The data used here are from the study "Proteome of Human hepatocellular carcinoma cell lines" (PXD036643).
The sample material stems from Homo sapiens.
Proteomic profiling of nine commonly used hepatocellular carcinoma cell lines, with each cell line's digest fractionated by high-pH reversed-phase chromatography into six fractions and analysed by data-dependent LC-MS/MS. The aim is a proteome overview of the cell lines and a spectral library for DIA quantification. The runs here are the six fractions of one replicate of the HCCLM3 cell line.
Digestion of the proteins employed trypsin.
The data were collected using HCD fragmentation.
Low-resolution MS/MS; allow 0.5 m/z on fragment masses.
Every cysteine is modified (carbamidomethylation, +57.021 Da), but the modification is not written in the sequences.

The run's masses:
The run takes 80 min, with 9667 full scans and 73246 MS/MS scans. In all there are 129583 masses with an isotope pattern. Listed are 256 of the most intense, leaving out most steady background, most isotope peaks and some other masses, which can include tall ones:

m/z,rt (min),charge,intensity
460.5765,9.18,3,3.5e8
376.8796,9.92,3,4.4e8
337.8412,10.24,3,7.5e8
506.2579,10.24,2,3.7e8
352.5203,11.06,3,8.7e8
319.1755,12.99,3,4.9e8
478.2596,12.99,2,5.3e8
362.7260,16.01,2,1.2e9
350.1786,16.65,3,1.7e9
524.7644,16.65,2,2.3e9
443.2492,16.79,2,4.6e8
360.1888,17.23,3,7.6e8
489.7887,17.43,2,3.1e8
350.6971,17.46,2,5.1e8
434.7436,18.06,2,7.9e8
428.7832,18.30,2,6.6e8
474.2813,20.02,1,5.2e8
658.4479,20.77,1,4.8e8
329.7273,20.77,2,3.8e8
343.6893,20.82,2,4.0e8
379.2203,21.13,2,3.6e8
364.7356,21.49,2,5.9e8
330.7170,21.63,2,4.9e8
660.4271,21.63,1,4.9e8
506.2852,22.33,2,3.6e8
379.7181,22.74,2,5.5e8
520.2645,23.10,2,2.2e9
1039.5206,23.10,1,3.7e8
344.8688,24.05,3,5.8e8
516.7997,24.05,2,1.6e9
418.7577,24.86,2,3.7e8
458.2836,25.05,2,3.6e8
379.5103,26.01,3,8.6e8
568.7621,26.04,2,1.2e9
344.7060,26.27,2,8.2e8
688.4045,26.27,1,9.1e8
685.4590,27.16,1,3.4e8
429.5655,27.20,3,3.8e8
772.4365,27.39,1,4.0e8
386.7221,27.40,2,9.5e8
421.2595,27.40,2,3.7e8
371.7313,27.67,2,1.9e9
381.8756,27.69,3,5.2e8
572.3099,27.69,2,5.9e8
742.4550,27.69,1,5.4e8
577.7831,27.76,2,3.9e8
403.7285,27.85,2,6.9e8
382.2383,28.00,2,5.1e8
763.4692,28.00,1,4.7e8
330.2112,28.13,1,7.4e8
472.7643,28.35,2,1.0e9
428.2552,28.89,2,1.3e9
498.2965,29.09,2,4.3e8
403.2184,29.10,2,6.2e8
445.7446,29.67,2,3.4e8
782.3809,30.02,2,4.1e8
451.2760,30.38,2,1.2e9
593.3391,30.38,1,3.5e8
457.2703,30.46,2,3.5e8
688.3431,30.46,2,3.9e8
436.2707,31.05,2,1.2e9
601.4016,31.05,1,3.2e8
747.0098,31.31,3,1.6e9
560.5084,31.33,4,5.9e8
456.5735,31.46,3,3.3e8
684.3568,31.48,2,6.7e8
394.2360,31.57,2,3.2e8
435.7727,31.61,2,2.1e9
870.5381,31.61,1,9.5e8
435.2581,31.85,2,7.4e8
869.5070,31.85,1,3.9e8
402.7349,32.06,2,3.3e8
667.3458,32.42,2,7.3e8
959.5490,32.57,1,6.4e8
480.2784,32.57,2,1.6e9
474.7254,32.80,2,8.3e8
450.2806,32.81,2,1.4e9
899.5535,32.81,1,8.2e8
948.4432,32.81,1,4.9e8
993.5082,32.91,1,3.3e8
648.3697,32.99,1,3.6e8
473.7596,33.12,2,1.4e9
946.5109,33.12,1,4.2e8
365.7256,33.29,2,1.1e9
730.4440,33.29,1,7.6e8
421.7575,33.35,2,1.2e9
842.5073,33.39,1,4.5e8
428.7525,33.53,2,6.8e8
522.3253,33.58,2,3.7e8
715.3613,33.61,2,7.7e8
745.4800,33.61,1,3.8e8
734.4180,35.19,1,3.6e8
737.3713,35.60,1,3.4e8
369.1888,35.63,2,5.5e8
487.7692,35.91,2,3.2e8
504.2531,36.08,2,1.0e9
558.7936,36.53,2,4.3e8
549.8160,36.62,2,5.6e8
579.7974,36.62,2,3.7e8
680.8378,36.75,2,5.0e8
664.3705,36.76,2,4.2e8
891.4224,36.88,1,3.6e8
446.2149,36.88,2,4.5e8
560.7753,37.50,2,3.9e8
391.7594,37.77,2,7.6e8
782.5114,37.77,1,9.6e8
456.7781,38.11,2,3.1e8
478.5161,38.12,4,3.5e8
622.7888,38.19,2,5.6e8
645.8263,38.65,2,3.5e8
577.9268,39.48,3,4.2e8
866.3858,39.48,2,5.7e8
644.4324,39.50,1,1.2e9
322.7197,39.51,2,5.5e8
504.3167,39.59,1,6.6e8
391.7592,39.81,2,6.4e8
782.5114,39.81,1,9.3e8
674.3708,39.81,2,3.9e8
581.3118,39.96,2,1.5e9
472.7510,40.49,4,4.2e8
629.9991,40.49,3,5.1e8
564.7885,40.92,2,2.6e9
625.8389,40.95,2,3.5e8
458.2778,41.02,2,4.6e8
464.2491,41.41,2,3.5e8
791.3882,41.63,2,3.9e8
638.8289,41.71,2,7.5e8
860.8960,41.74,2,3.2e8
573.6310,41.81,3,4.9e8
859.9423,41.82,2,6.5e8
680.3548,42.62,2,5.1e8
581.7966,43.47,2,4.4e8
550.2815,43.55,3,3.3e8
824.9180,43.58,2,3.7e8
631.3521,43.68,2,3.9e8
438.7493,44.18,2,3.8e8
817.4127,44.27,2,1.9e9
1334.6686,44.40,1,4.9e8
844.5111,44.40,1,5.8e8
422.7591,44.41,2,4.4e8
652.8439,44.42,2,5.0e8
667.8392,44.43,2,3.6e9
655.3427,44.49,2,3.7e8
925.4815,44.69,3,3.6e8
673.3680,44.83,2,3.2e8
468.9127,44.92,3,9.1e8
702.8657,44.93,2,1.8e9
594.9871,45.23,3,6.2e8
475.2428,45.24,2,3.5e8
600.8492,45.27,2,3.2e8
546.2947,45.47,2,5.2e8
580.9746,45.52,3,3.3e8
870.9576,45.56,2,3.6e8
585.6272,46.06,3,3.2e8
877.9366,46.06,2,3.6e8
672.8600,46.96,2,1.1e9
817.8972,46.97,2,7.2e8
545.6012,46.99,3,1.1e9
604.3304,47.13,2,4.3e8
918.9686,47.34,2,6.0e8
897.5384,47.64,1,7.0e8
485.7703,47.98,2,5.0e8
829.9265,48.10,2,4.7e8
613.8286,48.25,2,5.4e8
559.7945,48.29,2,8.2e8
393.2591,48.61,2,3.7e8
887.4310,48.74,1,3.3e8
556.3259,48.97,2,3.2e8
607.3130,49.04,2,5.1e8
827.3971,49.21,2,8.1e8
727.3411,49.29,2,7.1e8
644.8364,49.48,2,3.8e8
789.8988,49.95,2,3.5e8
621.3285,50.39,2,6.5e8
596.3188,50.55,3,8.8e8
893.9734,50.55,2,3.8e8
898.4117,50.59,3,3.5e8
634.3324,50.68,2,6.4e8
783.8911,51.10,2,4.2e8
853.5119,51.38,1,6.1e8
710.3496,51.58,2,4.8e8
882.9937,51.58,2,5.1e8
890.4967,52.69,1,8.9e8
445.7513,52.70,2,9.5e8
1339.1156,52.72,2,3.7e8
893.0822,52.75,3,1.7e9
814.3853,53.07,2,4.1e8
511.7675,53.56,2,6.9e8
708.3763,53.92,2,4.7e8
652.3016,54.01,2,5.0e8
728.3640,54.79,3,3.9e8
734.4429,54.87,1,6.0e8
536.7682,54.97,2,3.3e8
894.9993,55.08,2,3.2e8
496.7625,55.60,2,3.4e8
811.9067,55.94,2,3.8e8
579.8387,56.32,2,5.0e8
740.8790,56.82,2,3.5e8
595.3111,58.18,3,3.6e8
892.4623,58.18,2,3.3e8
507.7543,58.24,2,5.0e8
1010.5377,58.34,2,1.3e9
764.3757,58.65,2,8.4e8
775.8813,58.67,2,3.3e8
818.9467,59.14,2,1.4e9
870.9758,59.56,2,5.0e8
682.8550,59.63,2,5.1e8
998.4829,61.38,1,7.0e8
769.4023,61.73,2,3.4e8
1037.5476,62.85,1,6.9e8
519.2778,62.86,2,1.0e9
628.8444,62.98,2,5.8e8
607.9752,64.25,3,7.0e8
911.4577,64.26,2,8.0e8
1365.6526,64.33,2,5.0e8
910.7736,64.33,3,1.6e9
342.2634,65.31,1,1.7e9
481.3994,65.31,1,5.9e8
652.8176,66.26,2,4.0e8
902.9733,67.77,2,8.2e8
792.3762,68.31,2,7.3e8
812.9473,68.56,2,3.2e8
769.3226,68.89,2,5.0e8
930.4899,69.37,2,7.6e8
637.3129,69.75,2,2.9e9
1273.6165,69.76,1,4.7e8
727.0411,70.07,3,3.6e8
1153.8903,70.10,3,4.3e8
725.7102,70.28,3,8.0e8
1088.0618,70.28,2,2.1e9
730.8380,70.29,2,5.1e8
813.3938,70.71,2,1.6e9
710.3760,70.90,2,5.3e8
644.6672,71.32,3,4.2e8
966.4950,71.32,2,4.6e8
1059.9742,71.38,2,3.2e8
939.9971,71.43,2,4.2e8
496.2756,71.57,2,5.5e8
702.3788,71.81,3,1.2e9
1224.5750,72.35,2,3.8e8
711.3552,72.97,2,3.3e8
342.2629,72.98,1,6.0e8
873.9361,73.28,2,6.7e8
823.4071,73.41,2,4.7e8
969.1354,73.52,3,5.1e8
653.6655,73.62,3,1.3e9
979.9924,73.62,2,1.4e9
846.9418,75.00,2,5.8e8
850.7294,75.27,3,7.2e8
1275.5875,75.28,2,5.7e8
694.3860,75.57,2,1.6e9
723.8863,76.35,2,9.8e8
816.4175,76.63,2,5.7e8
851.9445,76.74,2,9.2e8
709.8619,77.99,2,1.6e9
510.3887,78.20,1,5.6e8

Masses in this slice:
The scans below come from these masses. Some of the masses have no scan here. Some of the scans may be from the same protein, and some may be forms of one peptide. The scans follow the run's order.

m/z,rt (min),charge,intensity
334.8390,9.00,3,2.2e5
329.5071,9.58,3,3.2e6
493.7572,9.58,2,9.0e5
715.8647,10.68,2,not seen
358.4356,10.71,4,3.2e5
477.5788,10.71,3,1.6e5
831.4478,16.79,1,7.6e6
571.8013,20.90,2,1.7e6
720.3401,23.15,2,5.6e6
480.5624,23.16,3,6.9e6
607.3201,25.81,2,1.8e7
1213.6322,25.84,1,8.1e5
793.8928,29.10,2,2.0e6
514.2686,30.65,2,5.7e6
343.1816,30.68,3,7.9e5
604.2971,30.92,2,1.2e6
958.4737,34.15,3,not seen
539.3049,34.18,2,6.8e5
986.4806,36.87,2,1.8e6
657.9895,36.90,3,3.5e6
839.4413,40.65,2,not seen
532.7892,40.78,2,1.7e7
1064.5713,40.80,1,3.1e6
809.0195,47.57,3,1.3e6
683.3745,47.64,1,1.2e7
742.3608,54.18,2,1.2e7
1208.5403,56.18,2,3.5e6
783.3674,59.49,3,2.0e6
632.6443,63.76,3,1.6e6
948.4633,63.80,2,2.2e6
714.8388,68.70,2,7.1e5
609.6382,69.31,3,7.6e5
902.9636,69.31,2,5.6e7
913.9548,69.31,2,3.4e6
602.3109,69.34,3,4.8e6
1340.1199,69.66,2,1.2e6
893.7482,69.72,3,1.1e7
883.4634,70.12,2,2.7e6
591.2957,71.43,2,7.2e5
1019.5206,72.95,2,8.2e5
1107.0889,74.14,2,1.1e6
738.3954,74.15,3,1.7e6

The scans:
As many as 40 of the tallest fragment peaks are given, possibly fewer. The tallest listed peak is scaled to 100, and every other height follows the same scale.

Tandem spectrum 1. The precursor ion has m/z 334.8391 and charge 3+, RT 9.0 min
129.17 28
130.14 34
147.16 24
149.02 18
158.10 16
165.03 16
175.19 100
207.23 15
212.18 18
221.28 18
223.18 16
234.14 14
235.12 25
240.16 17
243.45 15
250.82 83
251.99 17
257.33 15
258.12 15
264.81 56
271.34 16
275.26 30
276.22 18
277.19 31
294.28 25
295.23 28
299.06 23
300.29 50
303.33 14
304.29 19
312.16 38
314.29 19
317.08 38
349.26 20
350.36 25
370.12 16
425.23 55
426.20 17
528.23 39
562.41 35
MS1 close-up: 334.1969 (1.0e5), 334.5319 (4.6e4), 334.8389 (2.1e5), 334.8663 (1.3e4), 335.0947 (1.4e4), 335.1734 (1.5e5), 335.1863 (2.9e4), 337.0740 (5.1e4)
Match: M[Oxidation]GVHHLHR
Confidence in the match: 0.99
Fragment assignments: 175.19 y1, 312.16 y2, 425.23 y3, 562.41 y4, 350.36 y5^2, 304.29 b3, 221.28 b4^2, 277.19 b7^3, 295.23 y2-NH3, 426.20 y3 iso1

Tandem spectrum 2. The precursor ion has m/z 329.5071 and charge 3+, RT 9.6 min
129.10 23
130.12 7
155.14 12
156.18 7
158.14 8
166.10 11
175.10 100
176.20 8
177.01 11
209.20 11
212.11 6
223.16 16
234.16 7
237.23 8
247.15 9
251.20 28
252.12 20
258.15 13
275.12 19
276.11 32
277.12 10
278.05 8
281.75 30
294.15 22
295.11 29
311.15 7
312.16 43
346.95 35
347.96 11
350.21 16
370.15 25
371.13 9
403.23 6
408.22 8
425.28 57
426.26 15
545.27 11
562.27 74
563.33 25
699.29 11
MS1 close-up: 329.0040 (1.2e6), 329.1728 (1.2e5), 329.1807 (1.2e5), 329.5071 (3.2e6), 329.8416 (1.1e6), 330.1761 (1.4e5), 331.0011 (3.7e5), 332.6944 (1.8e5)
Relative to scan 1, this peptide measures about 16.00 Da lighter. Recurring here: that scan's y1, y2, y3 and y5^2.
Match: MGVHHLHR
Confidence in the match: 0.99
Fragment assignments: 175.10 y1, 312.16 y2, 425.28 y3, 699.29 y5, 350.21 y5^2, 294.15 y2-H2O, 295.11 y2-NH3, 408.22 y3-NH3, 545.27 y4-NH3, 281.75 b5^2 or y4^2, 562.27 y4 or b5, 426.26 y3 iso1

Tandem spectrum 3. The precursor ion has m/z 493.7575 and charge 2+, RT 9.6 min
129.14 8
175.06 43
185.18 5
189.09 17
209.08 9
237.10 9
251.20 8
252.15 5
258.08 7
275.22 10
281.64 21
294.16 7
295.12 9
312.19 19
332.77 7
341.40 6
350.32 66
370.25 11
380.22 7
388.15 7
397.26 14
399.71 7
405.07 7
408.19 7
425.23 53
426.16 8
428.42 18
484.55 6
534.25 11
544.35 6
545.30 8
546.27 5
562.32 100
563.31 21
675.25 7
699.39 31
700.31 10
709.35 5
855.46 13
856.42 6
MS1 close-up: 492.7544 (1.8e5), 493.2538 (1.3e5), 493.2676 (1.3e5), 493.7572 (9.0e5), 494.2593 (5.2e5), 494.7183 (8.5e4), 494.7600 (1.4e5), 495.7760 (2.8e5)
Same neutral mass as scan 2, at another charge and at about the same time. The peaks in common include that scan's y1, y2, y5 and y5^2.
Match: MGVHHLHR
Confidence in the match: 0.99
Fragment assignments: 175.06 y1, 312.19 y2, 562.32 y4, 699.39 y5, 350.32 y5^2, 399.71 y6^2, 855.46 y7, 428.42 y7^2, 189.09 b2, 675.25 b6, 294.16 y2-H2O, 295.12 y2-NH3, 545.30 y4-NH3, 534.25 a5, 281.64 y4^2 or b5^2, 425.23 y3 or b4, 563.31 y4 iso1, 700.31 y5 iso1, 856.42 y7 iso1

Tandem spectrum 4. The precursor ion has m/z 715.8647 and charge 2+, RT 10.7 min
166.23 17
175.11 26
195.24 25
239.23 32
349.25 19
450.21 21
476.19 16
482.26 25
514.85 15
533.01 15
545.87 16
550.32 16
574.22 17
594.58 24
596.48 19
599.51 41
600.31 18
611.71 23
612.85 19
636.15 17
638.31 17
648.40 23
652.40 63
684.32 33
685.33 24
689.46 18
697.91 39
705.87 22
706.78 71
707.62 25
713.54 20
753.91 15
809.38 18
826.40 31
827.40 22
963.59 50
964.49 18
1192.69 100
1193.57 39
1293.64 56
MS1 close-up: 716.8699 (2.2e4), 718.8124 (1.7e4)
Match: HTGATHLNHLSSR
Confidence in the match: 0.99
Fragment assignments: 175.11 y1, 599.51 y5, 713.54 y6, 826.40 y7, 963.59 y8, 482.26 y8^2, 1192.69 y11, 1293.64 y12, 239.23 b2, 450.21 b5-H2O, 349.25 y3 or b4-H2O, 533.01 y9^2 or b10-H2O^2, 706.78 p-H2O^2, 964.49 y8 iso1, 1193.57 y11 iso1

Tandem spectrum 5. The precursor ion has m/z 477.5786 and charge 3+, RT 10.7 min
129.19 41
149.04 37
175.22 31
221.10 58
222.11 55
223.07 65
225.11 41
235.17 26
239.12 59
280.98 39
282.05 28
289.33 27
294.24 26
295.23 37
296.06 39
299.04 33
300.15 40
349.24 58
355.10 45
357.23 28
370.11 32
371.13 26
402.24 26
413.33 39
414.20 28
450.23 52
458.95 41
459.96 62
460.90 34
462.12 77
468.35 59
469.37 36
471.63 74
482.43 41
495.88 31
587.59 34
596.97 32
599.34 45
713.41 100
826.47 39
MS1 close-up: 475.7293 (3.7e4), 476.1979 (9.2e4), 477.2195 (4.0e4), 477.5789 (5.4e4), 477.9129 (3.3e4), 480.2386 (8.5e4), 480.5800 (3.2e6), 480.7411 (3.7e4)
The same neutral mass as scan 4, at another charge and at about the same time. Recurring here: scan 4's b2, y1, y5, y6, y7 and y8^2.
Match: HTGATHLNHLSSR
Confidence in the match: 0.99
Fragment assignments: 175.22 y1, 349.24 y3, 599.34 y5, 713.41 y6, 357.23 y6^2, 826.47 y7, 482.43 y8^2, 596.97 y11^2, 239.12 b2, 296.06 b3, 468.35 b5, 221.10 b2-H2O, 450.23 b5-H2O, 294.24 b6-H2O^2, 471.63 p-H2O^3

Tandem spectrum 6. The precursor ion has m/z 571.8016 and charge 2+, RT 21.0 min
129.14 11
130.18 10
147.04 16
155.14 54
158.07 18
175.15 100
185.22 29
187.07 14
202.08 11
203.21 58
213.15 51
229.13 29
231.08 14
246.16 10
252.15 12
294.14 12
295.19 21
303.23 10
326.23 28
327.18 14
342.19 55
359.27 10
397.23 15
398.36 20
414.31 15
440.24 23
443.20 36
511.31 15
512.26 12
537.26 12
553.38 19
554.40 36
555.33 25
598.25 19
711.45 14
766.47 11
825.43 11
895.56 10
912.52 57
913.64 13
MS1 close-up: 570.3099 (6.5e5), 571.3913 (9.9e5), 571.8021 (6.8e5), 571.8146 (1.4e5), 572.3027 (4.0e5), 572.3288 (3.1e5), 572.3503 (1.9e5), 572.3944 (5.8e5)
Match: VMSNLSAHGVK
Confidence in the match: 0.99
Fragment assignments: 147.04 y1, 246.16 y2, 303.23 y3, 440.24 y4, 511.31 y5, 598.25 y6, 711.45 y7, 825.43 y8, 912.52 y9, 231.08 b2, 129.14 y1-H2O, 229.13 y2-NH3, 213.15 b2-H2O, 203.21 a2, 913.64 y9 iso1

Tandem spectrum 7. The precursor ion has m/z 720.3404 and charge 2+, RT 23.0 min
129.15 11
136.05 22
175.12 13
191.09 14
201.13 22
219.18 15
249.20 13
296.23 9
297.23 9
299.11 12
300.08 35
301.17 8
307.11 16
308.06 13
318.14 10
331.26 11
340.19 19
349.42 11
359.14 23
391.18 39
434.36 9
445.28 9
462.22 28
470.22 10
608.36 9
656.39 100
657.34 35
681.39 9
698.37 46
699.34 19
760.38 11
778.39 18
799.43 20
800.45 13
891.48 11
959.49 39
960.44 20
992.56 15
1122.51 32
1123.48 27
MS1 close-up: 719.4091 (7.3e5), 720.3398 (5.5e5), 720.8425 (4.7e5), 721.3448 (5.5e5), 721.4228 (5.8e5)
Match: MSVYCTPNKPSR
Confidence in the match: 0.99
Fragment assignments: 175.12 y1, 359.14 y3, 698.37 y6, 799.43 y7, 959.49 y8, 1122.51 y9, 219.18 b2, 318.14 b3, 470.22 y4-NH3, 681.39 y6-NH3, 391.18 y7-H2O^2, 201.13 b2-H2O, 300.08 b3-H2O, 191.09 a2, 136.05 Y immonium, 699.34 y6 iso1, 800.45 y7 iso1, 960.44 y8 iso1, 1123.48 y9 iso1

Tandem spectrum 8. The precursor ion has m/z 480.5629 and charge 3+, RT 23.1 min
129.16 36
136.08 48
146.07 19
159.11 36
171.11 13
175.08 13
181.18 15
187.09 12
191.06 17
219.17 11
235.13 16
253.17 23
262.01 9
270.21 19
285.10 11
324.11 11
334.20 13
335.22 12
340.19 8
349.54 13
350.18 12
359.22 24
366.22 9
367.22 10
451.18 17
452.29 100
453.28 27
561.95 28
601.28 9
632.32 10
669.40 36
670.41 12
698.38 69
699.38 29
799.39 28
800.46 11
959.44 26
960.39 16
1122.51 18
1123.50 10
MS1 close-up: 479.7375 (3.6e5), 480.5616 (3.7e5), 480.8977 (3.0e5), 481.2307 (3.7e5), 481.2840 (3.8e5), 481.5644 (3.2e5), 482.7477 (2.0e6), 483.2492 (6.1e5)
Same neutral mass as scan 7, in a different charge state and at about the same time. Shared peaks include that scan's b2, y1, y3, y6, y7, y8 and y9.
Match: MSVYCTPNKPSR
Confidence in the match: 0.99
Fragment assignments: 175.08 y1, 262.01 y2, 359.22 y3, 601.28 y5, 698.38 y6, 349.54 y6^2, 799.39 y7, 959.44 y8, 1122.51 y9, 561.95 y9^2, 219.17 b2, 191.06 a2, 136.08 Y immonium, 699.38 y6 iso1, 800.46 y7 iso1, 960.39 y8 iso1, 1123.50 y9 iso1

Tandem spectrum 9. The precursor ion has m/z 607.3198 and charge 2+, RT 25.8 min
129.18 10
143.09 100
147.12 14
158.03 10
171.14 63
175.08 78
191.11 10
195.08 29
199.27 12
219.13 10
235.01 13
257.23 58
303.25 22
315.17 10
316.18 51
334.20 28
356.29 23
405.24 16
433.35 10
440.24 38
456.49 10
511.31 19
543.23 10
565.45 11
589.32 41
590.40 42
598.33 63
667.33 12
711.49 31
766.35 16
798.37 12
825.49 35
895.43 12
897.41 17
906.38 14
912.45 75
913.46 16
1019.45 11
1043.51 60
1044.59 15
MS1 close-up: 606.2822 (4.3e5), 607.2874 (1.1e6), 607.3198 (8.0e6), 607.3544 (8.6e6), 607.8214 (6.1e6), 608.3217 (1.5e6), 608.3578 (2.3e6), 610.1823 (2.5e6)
Relative to scan 6, the neutral mass is about 71.04 Da heavier. Shared peaks include scan 6's y1, y3, y4, y5, y7, y8 and y9.
Match: AVMSNLSAHGVK
Confidence in the match: 0.99
Fragment assignments: 147.12 y1, 303.25 y3, 440.24 y4, 511.31 y5, 711.49 y7, 356.29 y7^2, 825.49 y8, 912.45 y9, 1043.51 y10, 171.14 b2, 129.18 y1-H2O, 895.43 y9-NH3, 143.09 a2, 913.46 y9 iso1, 1044.59 y10 iso1

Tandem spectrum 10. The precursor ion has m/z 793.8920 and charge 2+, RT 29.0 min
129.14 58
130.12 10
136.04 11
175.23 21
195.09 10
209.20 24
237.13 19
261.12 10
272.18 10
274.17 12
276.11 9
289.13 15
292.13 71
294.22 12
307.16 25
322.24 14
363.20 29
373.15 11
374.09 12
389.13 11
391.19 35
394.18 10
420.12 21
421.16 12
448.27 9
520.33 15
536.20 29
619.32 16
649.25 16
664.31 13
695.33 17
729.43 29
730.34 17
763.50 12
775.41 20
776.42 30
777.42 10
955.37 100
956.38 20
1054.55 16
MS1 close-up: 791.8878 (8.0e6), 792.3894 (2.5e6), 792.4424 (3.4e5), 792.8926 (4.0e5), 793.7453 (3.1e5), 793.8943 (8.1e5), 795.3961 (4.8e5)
Match: LKPGHVPYCDLCK
Confidence in the match: 0.99
Fragment assignments: 307.16 y2, 420.12 y3, 695.33 y5, 955.37 y7, 1054.55 y8, 729.43 b7, 129.14 y1-H2O, 289.13 y2-H2O, 322.24 b3-NH3, 136.04 Y immonium, 730.34 b7 iso1, 956.38 y7 iso1

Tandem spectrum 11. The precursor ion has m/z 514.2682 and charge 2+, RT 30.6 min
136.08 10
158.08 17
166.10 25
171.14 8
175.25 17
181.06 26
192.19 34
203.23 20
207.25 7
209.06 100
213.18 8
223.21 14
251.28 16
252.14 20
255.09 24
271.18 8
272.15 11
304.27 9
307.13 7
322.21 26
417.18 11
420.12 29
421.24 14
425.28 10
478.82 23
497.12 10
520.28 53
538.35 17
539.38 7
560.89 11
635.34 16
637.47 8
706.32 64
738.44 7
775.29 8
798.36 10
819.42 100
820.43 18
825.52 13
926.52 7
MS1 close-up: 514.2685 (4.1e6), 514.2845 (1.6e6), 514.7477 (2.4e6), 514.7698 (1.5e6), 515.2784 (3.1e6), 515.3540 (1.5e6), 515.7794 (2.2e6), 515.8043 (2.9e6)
Match: AHLADFTPR
Confidence in the match: 0.99
Fragment assignments: 175.25 y1, 272.15 y2, 520.28 y4, 635.34 y5, 706.32 y6, 819.42 y7, 478.82 y8^2, 209.06 b2, 322.21 b3, 158.08 y1-NH3, 255.09 y2-NH3, 304.27 b3-H2O, 637.47 b6-H2O, 738.44 b7-H2O, 181.06 a2, 820.43 y7 iso1

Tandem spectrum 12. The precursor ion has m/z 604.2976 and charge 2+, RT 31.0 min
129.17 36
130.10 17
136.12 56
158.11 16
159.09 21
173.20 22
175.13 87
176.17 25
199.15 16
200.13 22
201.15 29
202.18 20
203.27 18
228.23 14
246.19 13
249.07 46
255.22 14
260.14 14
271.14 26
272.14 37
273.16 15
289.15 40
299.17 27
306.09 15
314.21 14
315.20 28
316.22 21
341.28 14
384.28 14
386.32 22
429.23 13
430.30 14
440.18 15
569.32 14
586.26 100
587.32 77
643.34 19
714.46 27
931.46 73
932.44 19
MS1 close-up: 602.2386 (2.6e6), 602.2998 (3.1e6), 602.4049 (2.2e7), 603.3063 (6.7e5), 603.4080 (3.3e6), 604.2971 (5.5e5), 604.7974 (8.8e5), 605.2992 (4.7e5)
Match: YLGCASVNAPR
Confidence in the match: 0.99
Fragment assignments: 175.13 y1, 272.14 y2, 643.34 y6, 714.46 y7, 931.46 y9, 158.11 y1-NH3, 255.22 y2-NH3, 440.18 y4-NH3, 260.14 b2-NH3, 249.07 a2, 306.09 a3, 932.44 y9 iso1

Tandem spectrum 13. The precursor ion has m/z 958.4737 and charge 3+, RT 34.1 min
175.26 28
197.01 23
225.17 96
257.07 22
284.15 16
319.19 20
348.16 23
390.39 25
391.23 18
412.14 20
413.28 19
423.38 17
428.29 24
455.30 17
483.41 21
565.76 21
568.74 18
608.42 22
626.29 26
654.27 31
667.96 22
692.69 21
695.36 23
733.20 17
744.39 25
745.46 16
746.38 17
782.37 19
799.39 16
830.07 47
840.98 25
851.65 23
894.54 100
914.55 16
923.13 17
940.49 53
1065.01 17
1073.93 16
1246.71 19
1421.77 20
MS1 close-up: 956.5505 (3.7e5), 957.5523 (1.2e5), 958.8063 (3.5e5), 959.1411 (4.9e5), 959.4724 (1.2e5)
Match: SHSENVSQHPLHVEVLHSEIMAHQK
Confidence in the match: 0.90
Fragment assignments: 412.14 y3, 483.41 y4, 1421.77 y12, 225.17 b2, 654.27 b6, 840.98 b15^2, 1073.93 b19^2, 782.37 b14-H2O^2, 1065.01 b19-H2O^2, 284.15 a3, 626.29 a6

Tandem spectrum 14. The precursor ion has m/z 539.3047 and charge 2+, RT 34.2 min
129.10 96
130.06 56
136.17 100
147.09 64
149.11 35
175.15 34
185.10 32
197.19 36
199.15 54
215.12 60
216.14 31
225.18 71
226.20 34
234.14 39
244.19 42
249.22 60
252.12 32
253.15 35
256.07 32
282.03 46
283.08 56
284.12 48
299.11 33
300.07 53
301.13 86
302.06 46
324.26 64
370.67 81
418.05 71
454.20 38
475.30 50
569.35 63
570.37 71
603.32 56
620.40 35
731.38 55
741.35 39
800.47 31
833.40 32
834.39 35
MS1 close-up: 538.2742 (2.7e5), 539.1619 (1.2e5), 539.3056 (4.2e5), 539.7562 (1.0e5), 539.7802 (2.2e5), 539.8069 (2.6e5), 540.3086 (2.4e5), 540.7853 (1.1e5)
Match: [Gln->pyro-Glu]-QLIHQQLSK
Confidence in the match: 0.99
Fragment assignments: 147.09 y1, 234.14 y2, 475.30 y4, 603.32 y5, 370.67 y6^2, 225.18 b2, 731.38 b6, 129.10 y1-H2O, 197.19 a2

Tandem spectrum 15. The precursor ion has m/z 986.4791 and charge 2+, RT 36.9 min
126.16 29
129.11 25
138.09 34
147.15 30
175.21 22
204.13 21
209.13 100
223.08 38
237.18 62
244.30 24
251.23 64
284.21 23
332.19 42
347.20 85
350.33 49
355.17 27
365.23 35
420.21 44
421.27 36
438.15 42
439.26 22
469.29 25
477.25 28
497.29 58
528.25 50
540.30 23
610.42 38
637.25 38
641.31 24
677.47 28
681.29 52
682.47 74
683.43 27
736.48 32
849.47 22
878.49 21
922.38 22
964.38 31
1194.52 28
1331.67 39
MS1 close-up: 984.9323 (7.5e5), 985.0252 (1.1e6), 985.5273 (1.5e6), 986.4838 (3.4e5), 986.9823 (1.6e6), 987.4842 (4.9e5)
Match: HVQYIHTEASESLCGLK
Confidence in the match: 0.99
Fragment assignments: 147.15 y1, 477.25 y4, 677.47 y6, 964.38 y9, 1194.52 y11, 1331.67 y12, 237.18 b2, 365.23 b3, 528.25 b4, 641.31 b5, 540.30 b9^2, 129.11 y1-H2O, 347.20 b3-H2O, 209.13 a2

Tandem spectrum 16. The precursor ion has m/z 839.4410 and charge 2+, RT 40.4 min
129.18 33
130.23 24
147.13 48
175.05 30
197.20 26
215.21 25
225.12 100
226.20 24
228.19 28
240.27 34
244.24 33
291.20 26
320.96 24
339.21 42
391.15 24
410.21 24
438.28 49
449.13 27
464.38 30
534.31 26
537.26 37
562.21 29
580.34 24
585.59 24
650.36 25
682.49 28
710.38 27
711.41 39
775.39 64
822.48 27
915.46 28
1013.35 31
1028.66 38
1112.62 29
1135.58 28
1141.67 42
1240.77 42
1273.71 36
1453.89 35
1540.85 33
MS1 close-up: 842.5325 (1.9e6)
Match: HSNVVILTTSNITEK with a sodium ion in place of a proton (+21.982 Da); the site is not settled
Confidence in the match: 0.90
Fragment assignments: 147.13 y1, 915.46 y8, 1028.66 y9, 1141.67 y10, 1240.77 y11, 1453.89 y13, 1540.85 y14, 225.12 b2, 339.21 b3, 438.28 b4, 537.26 b5, 650.36 b6, 129.18 y1-H2O, 197.20 a2, 410.21 a4

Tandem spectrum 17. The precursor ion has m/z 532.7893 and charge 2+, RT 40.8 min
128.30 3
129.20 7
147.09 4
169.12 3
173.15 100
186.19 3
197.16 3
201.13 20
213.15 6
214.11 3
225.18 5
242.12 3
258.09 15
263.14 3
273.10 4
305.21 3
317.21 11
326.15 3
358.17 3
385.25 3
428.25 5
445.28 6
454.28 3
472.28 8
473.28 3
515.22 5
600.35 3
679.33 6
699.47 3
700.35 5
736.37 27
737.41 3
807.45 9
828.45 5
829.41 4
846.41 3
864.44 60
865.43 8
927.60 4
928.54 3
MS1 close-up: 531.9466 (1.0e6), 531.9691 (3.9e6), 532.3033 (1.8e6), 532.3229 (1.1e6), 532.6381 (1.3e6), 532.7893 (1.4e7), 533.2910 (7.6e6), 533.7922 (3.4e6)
Match: SLGAGFSQGLK
Confidence in the match: 0.99
Fragment assignments: 147.09 y1, 317.21 y3, 445.28 y4, 679.33 y6, 736.37 y7, 807.45 y8, 864.44 y9, 201.13 b2, 258.09 b3, 242.12 y2-H2O, 428.25 y4-NH3, 846.41 y9-H2O, 173.15 a2, 358.17 a5, 737.41 y7 iso1, 865.43 y9 iso1

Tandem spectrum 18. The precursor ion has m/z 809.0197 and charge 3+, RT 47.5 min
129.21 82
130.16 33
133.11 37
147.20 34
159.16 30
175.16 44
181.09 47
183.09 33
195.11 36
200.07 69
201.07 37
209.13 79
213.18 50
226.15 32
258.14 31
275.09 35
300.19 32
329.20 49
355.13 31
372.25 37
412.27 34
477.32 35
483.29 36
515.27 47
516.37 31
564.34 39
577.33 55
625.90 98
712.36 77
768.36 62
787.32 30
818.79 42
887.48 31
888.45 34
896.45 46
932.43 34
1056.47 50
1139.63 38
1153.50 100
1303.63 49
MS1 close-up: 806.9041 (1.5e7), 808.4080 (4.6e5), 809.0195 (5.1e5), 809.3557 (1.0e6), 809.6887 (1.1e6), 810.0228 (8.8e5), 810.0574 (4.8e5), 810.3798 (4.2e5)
Match: QKGDVEMLCGGPPCQGFSGMNR
Confidence in the match: 0.90
Fragment assignments: 175.16 y1, 477.32 y4, 564.34 y5, 768.36 y7, 896.45 y8, 1056.47 y9, 1153.50 y10, 577.33 y10^2, 625.90 y11^2, 129.21 b2^2, 329.20 b6^2, 412.27 b4-NH3

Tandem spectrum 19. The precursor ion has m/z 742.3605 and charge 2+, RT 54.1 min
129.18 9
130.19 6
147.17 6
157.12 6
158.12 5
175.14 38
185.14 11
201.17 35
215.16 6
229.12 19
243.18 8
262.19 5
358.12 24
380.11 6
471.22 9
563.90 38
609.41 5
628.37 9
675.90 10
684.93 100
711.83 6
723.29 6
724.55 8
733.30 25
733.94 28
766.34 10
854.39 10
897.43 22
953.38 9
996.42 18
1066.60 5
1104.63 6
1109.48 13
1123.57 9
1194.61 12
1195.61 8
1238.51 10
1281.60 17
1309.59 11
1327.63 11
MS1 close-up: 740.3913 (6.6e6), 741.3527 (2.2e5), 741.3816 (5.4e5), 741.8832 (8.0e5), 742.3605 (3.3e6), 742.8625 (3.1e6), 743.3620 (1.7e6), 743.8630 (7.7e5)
Match: DIELVMSQANVSR and a sodium ion in place of a proton (+21.982 Da), position not fixed by the fragments
Confidence in the match: 0.90
Fragment assignments: 175.14 y1, 262.19 y2, 1104.63 y10, 628.37 y11^2, 684.93 y12^2, 229.12 b2, 380.11 b3, 723.29 b6, 1123.57 b10, 1309.59 b12, 157.12 y1-H2O, 1238.51 y11-NH3, 675.90 y12-H2O^2, 201.17 a2, 1194.61 a11, 1281.60 a12, 733.30 p-H2O^2

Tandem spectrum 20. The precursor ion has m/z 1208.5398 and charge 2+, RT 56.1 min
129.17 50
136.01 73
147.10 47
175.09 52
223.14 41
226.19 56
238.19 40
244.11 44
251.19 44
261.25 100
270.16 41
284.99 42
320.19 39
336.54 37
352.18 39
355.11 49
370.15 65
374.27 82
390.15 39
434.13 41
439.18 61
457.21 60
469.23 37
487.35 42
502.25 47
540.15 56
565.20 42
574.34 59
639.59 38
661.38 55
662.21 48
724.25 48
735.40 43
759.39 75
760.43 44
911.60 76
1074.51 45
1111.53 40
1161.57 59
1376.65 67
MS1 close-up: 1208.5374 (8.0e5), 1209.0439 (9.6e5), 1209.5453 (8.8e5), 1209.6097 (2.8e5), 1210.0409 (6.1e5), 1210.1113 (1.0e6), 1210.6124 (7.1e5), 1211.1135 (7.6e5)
Match: EGSGGSTSDYVSQSYSYSSILNK
Confidence in the match: 0.90
Fragment assignments: 147.10 y1, 261.25 y2, 374.27 y3, 487.35 y4, 574.34 y5, 661.38 y6, 911.60 y8, 1074.51 y9, 1161.57 y10, 1376.65 y12, 129.17 y1-H2O, 469.23 y4-H2O, 370.15 b5-H2O, 457.21 b6-H2O, 136.01 Y immonium

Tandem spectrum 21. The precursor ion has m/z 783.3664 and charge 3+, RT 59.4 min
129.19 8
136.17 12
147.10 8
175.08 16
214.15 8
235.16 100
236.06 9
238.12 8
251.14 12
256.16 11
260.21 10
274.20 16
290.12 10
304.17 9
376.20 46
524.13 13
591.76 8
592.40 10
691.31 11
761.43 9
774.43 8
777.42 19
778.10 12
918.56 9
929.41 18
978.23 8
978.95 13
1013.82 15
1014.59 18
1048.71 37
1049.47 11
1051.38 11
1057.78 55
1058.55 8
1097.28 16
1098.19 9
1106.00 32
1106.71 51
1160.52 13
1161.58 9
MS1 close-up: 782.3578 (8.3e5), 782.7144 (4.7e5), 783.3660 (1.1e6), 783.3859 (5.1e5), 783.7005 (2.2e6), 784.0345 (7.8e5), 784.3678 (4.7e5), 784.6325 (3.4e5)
Match: HPSAVTACNLDLENLVTDSNR with a sodium ion in place of a proton (+21.982 Da); the site is not settled
Confidence in the match: 0.90
Fragment assignments: 175.08 y1, 376.20 y3, 691.31 y6, 918.56 y8, 1160.52 y10, 1013.82 y18^2, 1057.78 y19^2, 1106.00 y20^2, 235.16 b2, 1051.38 b10, 1048.71 y19-H2O^2, 304.17 b3-H2O, 929.41 b17^2 or y16^2, 777.42 p-H2O^3, 1161.58 y10 iso1

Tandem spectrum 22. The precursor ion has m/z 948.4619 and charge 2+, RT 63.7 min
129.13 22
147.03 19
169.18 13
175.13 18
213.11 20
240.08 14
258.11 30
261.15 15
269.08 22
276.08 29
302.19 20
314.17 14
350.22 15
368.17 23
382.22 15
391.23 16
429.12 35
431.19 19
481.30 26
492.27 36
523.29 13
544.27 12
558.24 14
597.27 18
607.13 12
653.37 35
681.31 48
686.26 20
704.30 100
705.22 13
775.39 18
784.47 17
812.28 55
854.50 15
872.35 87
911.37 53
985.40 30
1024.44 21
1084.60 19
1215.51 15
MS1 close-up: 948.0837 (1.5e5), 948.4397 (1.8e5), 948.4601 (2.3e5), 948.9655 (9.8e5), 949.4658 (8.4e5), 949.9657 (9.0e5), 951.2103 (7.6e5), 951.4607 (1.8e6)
Match: GLMELHMVLPAPDTDEK
Confidence in the match: 0.99
Fragment assignments: 147.03 y1, 276.08 y2, 391.23 y3, 492.27 y4, 607.13 y5, 704.30 y6, 775.39 y7, 872.35 y8, 985.40 y9, 1084.60 y10, 1215.51 y11, 302.19 b3, 431.19 b4, 544.27 b5, 681.31 b6, 812.28 b7, 911.37 b8, 1024.44 b9, 129.13 y1-H2O, 258.11 y2-H2O, 686.26 y6-H2O, 653.37 a6, 854.50 y15-H2O^2 or y8-H2O, 705.22 y6 iso1

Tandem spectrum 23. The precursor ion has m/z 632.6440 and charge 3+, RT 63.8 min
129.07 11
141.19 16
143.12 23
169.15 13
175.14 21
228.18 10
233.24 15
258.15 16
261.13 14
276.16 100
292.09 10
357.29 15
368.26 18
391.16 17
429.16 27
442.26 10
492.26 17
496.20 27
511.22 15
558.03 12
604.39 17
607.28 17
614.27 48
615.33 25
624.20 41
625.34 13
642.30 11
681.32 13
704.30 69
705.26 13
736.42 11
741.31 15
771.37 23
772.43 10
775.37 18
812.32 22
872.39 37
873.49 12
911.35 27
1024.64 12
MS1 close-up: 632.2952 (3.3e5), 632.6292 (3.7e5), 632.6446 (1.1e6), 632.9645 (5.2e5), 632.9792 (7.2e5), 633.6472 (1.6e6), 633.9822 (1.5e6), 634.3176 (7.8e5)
The same neutral mass as scan 22, at another charge and at about the same time. Recurring here: scan 22's b9, y2, y3, y4, y5, y6, y7 and y8.
Match: GLMELHMVLPAPDTDEK
Confidence in the match: 0.99
Fragment assignments: 276.16 y2, 391.16 y3, 492.26 y4, 607.28 y5, 704.30 y6, 775.37 y7, 872.39 y8, 681.32 b6, 812.32 b7, 911.35 b8, 1024.64 b9, 129.07 y1-H2O, 258.15 y2-H2O, 143.12 a2, 705.26 y6 iso1, 873.49 y8 iso1

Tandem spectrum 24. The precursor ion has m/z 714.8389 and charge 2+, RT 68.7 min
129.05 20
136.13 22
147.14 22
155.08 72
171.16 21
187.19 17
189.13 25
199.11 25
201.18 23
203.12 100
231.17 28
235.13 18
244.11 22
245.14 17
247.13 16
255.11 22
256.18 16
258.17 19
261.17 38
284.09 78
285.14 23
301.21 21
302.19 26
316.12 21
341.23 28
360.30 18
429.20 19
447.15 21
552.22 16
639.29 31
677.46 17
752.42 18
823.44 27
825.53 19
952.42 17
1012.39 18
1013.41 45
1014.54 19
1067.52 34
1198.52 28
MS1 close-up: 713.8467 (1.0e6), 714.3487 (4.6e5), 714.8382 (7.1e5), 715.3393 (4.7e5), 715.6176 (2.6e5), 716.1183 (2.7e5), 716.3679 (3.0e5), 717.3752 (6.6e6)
Match: VMMDEALSYLEK
Confidence in the match: 0.99
Fragment assignments: 147.14 y1, 552.22 y4, 639.29 y5, 752.42 y6, 823.44 y7, 952.42 y8, 1067.52 y9, 1198.52 y10, 231.17 b2, 129.05 y1-H2O, 258.17 y2-H2O, 203.12 a2, 1012.39 a9, 136.13 Y immonium

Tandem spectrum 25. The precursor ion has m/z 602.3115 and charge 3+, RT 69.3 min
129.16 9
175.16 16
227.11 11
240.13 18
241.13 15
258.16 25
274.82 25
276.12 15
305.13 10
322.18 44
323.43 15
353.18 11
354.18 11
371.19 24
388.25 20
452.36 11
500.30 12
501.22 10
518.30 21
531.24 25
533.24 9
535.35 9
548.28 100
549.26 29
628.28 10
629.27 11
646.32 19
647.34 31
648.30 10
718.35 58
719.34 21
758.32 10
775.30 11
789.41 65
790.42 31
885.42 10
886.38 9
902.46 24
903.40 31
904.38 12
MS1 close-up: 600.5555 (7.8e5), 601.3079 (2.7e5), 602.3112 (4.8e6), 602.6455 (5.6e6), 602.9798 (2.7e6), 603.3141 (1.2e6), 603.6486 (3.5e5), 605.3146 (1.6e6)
Match: QEIFQEQLAAVPEFR
Confidence in the match: 0.99
Fragment assignments: 175.16 y1, 322.18 y2, 548.28 y4, 274.82 y4^2, 647.34 y5, 718.35 y6, 789.41 y7, 902.46 y8, 258.16 b2, 371.19 b3, 518.30 b4, 646.32 b5, 775.30 b6, 903.40 b7, 305.13 y2-NH3, 531.24 y4-NH3, 240.13 b2-H2O, 353.18 b3-H2O, 354.18 b3-NH3, 628.28 b5-H2O, 758.32 b6-NH3, 535.35 b9-H2O^2, 629.27 b11^2 or b5-NH3, 549.26 y4 iso1, 648.30 y5 iso1, 719.34 y6 iso1, 790.42 y7 iso1, 904.38 b7 iso1

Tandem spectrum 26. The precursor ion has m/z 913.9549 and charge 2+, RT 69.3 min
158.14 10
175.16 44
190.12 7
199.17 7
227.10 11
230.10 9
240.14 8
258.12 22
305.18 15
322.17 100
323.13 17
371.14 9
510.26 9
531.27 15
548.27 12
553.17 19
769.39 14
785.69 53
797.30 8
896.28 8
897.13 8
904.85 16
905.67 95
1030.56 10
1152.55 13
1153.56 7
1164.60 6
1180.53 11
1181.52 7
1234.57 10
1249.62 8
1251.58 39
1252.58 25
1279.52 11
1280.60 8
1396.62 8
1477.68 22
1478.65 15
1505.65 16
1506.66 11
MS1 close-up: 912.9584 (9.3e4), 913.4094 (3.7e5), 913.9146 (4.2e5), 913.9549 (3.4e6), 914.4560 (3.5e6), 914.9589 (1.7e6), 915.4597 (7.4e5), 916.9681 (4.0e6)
Compared with scan 25, this peptide measures about 21.98 Da heavier. The peaks in common include that scan's b2, b3, y1, y2 and y4. Moved by the same mass: scan 25's b6 to 797.30.
Match: QEIFQEQLAAVPEFR, carrying a sodium ion in place of a proton (+21.982 Da) at an undetermined site
Confidence in the match: 0.90
Fragment assignments: 175.16 y1, 322.17 y2, 548.27 y4, 1030.56 y9, 785.69 y13^2, 258.12 b2, 371.14 b3, 797.30 b6, 1180.53 b10, 1279.52 b11, 1505.65 b13, 158.14 y1-NH3, 305.18 y2-NH3, 531.27 y4-NH3, 1164.60 y10-NH3, 240.14 b2-H2O, 230.10 a2, 769.39 a6, 1152.55 a10, 1251.58 a11, 1477.68 a13, 904.85 p-H2O^2, 1280.60 b11 iso1, 1506.66 b13 iso1

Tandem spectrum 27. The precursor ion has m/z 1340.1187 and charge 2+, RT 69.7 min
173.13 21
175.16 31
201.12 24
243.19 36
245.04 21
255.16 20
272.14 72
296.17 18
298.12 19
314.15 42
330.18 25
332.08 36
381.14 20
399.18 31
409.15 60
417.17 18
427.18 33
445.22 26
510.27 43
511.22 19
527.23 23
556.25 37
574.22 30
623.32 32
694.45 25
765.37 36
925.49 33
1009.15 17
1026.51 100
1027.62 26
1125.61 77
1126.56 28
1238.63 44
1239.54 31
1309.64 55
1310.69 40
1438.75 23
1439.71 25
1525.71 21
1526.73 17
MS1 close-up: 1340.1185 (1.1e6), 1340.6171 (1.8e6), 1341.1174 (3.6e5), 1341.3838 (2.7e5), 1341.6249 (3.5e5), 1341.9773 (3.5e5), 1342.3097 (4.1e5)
Match: EDSLEVSSFCSEALVTCAALTHPR
Confidence in the match: 0.99
Fragment assignments: 175.16 y1, 272.14 y2, 409.15 y3, 510.27 y4, 623.32 y5, 694.45 y6, 765.37 y7, 925.49 y8, 1026.51 y9, 1125.61 y10, 1238.63 y11, 1309.64 y12, 1438.75 y13, 1525.71 y14, 245.04 b2, 332.08 b3, 445.22 b4, 574.22 b5, 255.16 y2-NH3, 314.15 b3-H2O, 427.18 b4-H2O, 556.25 b5-H2O, 417.17 a4, 511.22 y4 iso1, 1027.62 y9 iso1, 1126.56 y10 iso1, 1239.54 y11 iso1, 1310.69 y12 iso1, 1439.71 y13 iso1, 1526.73 y14 iso1

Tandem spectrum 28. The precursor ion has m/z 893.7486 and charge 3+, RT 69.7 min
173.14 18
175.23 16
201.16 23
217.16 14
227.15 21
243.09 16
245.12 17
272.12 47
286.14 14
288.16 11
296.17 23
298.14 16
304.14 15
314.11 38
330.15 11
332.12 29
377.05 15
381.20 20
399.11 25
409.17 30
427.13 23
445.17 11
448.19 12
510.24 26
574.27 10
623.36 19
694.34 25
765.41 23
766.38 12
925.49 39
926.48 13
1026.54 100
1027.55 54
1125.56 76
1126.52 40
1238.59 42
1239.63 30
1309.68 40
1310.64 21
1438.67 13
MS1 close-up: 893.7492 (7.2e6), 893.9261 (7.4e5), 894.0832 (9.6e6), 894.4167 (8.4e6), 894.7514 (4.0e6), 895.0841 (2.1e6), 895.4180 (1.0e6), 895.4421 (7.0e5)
Same neutral mass as scan 27, at another charge and at about the same time. The peaks in common include that scan's y6, y7, y8, y9, y10, y11, y12 and y13.
Match: EDSLEVSSFCSEALVTCAALTHPR
Confidence in the match: 0.99
Fragment assignments: 175.23 y1, 272.12 y2, 409.17 y3, 510.24 y4, 623.36 y5, 694.34 y6, 765.41 y7, 925.49 y8, 1026.54 y9, 1125.56 y10, 1238.59 y11, 1309.68 y12, 1438.67 y13, 245.12 b2, 332.12 b3, 445.17 b4, 574.27 b5, 314.11 b3-H2O, 427.13 b4-H2O, 304.14 a3, 766.38 y7 iso1, 926.48 y8 iso1, 1027.55 y9 iso1, 1126.52 y10 iso1, 1239.63 y11 iso1, 1310.64 y12 iso1

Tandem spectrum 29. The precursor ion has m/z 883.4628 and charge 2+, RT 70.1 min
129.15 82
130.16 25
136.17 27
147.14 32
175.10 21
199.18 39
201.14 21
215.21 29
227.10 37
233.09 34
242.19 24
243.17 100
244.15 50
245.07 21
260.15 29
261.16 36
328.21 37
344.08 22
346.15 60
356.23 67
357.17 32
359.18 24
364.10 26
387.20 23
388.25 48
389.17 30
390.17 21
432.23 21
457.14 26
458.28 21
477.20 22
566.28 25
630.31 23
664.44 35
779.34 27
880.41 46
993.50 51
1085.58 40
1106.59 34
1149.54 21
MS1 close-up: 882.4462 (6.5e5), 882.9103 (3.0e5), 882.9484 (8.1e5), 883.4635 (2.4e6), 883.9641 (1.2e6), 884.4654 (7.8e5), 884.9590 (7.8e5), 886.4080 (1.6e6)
Match: TSKDDLLLTDFEGALK
Confidence in the match: 0.99
Fragment assignments: 147.14 y1, 260.15 y2, 388.25 y4, 664.44 y6, 779.34 y7, 880.41 y8, 993.50 y9, 1106.59 y10, 432.23 b4, 129.15 y1-H2O, 242.19 y2-H2O, 243.17 y2-NH3

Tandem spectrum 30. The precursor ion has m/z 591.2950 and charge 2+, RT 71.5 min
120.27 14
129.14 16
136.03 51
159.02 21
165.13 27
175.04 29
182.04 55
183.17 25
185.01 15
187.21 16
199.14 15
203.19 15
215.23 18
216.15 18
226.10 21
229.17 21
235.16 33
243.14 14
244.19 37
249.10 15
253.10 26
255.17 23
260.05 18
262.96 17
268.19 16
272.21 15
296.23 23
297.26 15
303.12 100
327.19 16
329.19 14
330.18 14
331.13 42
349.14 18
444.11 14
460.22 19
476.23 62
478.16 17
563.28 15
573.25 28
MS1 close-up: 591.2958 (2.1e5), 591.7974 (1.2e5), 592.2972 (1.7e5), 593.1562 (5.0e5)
Match: AGSVELLGAMAY
Confidence in the match: 0.70
Fragment assignments: 182.04 y1, 253.10 y2, 129.14 b2, 444.11 b5, 235.16 y2-H2O, 136.03 Y immonium

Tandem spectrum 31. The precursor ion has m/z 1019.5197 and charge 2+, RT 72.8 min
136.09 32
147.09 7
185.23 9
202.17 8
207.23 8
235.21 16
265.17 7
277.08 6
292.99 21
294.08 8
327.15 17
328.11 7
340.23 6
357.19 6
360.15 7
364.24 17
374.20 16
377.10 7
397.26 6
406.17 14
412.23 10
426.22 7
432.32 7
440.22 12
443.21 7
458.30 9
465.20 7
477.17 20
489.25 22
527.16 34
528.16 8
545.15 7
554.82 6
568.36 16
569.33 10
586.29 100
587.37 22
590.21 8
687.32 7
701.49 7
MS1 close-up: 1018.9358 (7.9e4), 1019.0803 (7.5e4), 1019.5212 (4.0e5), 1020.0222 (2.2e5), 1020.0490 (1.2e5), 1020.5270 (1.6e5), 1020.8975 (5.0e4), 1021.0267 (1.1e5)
Match: LAYELYTEALGIDPN[Deamidated]NIK
Confidence in the match: 0.90
Fragment assignments: 147.09 y1, 374.20 y3, 489.25 y4, 586.29 y5, 185.23 b2, 477.17 b4, 590.21 b5, 357.19 y3-NH3, 568.36 y5-H2O, 136.09 Y immonium, 587.37 y5 iso1

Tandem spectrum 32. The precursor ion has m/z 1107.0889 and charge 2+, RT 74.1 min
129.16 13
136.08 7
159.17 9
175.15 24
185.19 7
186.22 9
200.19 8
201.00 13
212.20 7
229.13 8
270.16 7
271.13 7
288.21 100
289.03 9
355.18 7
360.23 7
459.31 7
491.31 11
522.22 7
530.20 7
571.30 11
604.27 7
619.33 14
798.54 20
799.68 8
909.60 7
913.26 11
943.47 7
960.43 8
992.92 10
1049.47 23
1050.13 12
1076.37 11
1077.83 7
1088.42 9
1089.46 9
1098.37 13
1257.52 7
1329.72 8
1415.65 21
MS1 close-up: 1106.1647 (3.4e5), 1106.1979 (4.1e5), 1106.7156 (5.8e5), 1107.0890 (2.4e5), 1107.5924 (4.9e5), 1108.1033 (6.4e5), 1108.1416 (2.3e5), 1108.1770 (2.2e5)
Match: DIVPGDIVEIAVGDKVPADIR and a sodium ion in place of a proton (+21.982 Da), position not fixed by the fragments
Confidence in the match: 0.90
Fragment assignments: 175.15 y1, 288.21 y2, 571.30 y5, 798.54 y7, 992.92 y19^2, 1049.47 y20^2, 229.13 b2, 619.33 b6, 960.43 b9, 1415.65 b14, 270.16 y2-H2O, 201.00 a2, 1098.37 p-H2O^2, 799.68 y7 iso1

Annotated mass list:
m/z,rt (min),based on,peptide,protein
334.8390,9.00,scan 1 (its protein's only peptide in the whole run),M[Oxidation]GVHHLHR,TJAP1 (rests on one peptide)
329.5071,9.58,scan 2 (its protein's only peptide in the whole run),MGVHHLHR,TJAP1 (rests on one peptide)
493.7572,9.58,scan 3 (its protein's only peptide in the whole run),MGVHHLHR,TJAP1 (rests on one peptide)
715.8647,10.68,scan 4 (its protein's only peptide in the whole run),HTGATHLNHLSSR,KIF7 (rests on one peptide)
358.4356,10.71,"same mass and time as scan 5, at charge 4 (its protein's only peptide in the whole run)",HTGATHLNHLSSR,KIF7 (rests on one peptide)
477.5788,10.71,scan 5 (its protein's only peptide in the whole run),HTGATHLNHLSSR,KIF7 (rests on one peptide)
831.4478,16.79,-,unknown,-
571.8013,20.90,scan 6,VMSNLSAHGVK,GCN1
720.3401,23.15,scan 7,MSVYCTPNKPSR,ATP2A2
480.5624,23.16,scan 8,MSVYCTPNKPSR,ATP2A2
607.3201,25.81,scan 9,AVMSNLSAHGVK,GCN1
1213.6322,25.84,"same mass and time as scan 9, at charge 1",AVMSNLSAHGVK,GCN1
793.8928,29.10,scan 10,LKPGHVPYCDLCK,ZFYVE1
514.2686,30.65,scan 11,AHLADFTPR,DNAJC13
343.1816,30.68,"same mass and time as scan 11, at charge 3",AHLADFTPR,DNAJC13
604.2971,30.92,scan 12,YLGCASVNAPR,RABGAP1
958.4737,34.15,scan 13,SHSENVSQHPLHVEVLHSEIMAHQK,UBR1
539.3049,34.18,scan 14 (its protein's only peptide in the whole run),[Gln->pyro-Glu]-QLIHQQLSK,CEP76 (rests on one peptide)
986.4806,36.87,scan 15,HVQYIHTEASESLCGLK,TIMP3
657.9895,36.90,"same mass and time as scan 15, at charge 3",HVQYIHTEASESLCGLK,TIMP3
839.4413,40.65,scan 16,HSNVVILTTSNITEK with a sodium ion in place of a proton (+21.982 Da); the site is not settled,TRIP13
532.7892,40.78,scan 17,SLGAGFSQGLK,PELP1
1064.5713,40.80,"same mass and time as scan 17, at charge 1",SLGAGFSQGLK,PELP1
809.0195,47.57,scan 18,QKGDVEMLCGGPPCQGFSGMNR,DNMT1
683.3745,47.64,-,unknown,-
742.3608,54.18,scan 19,DIELVMSQANVSR with a sodium ion in place of a proton (+21.982 Da) (unlocalised),NACA
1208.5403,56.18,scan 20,EGSGGSTSDYVSQSYSYSSILNK,USP47
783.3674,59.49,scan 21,HPSAVTACNLDLENLVTDSNR with a sodium ion in place of a proton (+21.982 Da) (unlocalised),COPG1
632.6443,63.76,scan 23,GLMELHMVLPAPDTDEK,GCN1
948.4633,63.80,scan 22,GLMELHMVLPAPDTDEK,GCN1
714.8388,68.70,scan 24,VMMDEALSYLEK,ALG5
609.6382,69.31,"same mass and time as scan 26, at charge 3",QEIFQEQLAAVPEFR with a sodium ion in place of a proton (+21.982 Da); the site is not settled,COPG1
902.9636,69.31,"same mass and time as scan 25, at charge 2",QEIFQEQLAAVPEFR,COPG1
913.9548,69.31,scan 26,QEIFQEQLAAVPEFR with a sodium ion in place of a proton (+21.982 Da); the site is not settled,COPG1
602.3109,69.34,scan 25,QEIFQEQLAAVPEFR,COPG1
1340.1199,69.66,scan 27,EDSLEVSSFCSEALVTCAALTHPR,PELP1
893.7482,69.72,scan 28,EDSLEVSSFCSEALVTCAALTHPR,PELP1
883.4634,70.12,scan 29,TSKDDLLLTDFEGALK,RABGAP1
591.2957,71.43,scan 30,AGSVELLGAMAY (uncertain),"GCN1, if the peptide is right"
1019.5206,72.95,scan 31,LAYELYTEALGIDPN[Deamidated]NIK,DNAJC7
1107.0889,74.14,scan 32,DIVPGDIVEIAVGDKVPADIR with a sodium ion in place of a proton (+21.982 Da); the site is not settled,ATP2A2
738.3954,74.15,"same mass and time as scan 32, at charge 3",DIVPGDIVEIAVGDKVPADIR with a sodium ion in place of a proton (+21.982 Da); the site is not settled,ATP2A2

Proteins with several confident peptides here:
- Scans 6, 9, 22 and 23: 3 peptides of Stalled ribosome sensor GCN1 (GCN1, Q92616). These scans cover residues 1105-1121 and 1485-1496 of its 2671 residues. Scan 30 may belong here too.
- Scans 7, 8 and 32: 2 peptides of Sarcoplasmic/endoplasmic reticulum calcium ATPase 2 (ATP2A2, P16615). These scans cover residues 144-164 and 494-505 of its 1042 residues.
- Scans 12 and 29: 2 peptides of Rab GTPase-activating protein 1 (RABGAP1, Q9Y3P9). These scans cover residues 152-162 and 766-781 of its 1069 residues.
- Scans 17, 27 and 28: 2 peptides of Proline-, glutamic acid- and leucine-rich protein 1 (PELP1, Q8IZL8). These scans cover residues 245-255 and 611-634 of its 1130 residues.
- Scans 21, 25 and 26: 2 peptides of Coatomer subunit gamma-1 (COPG1, Q9Y678). These scans cover residues 318-338 and 610-624 of its 874 residues.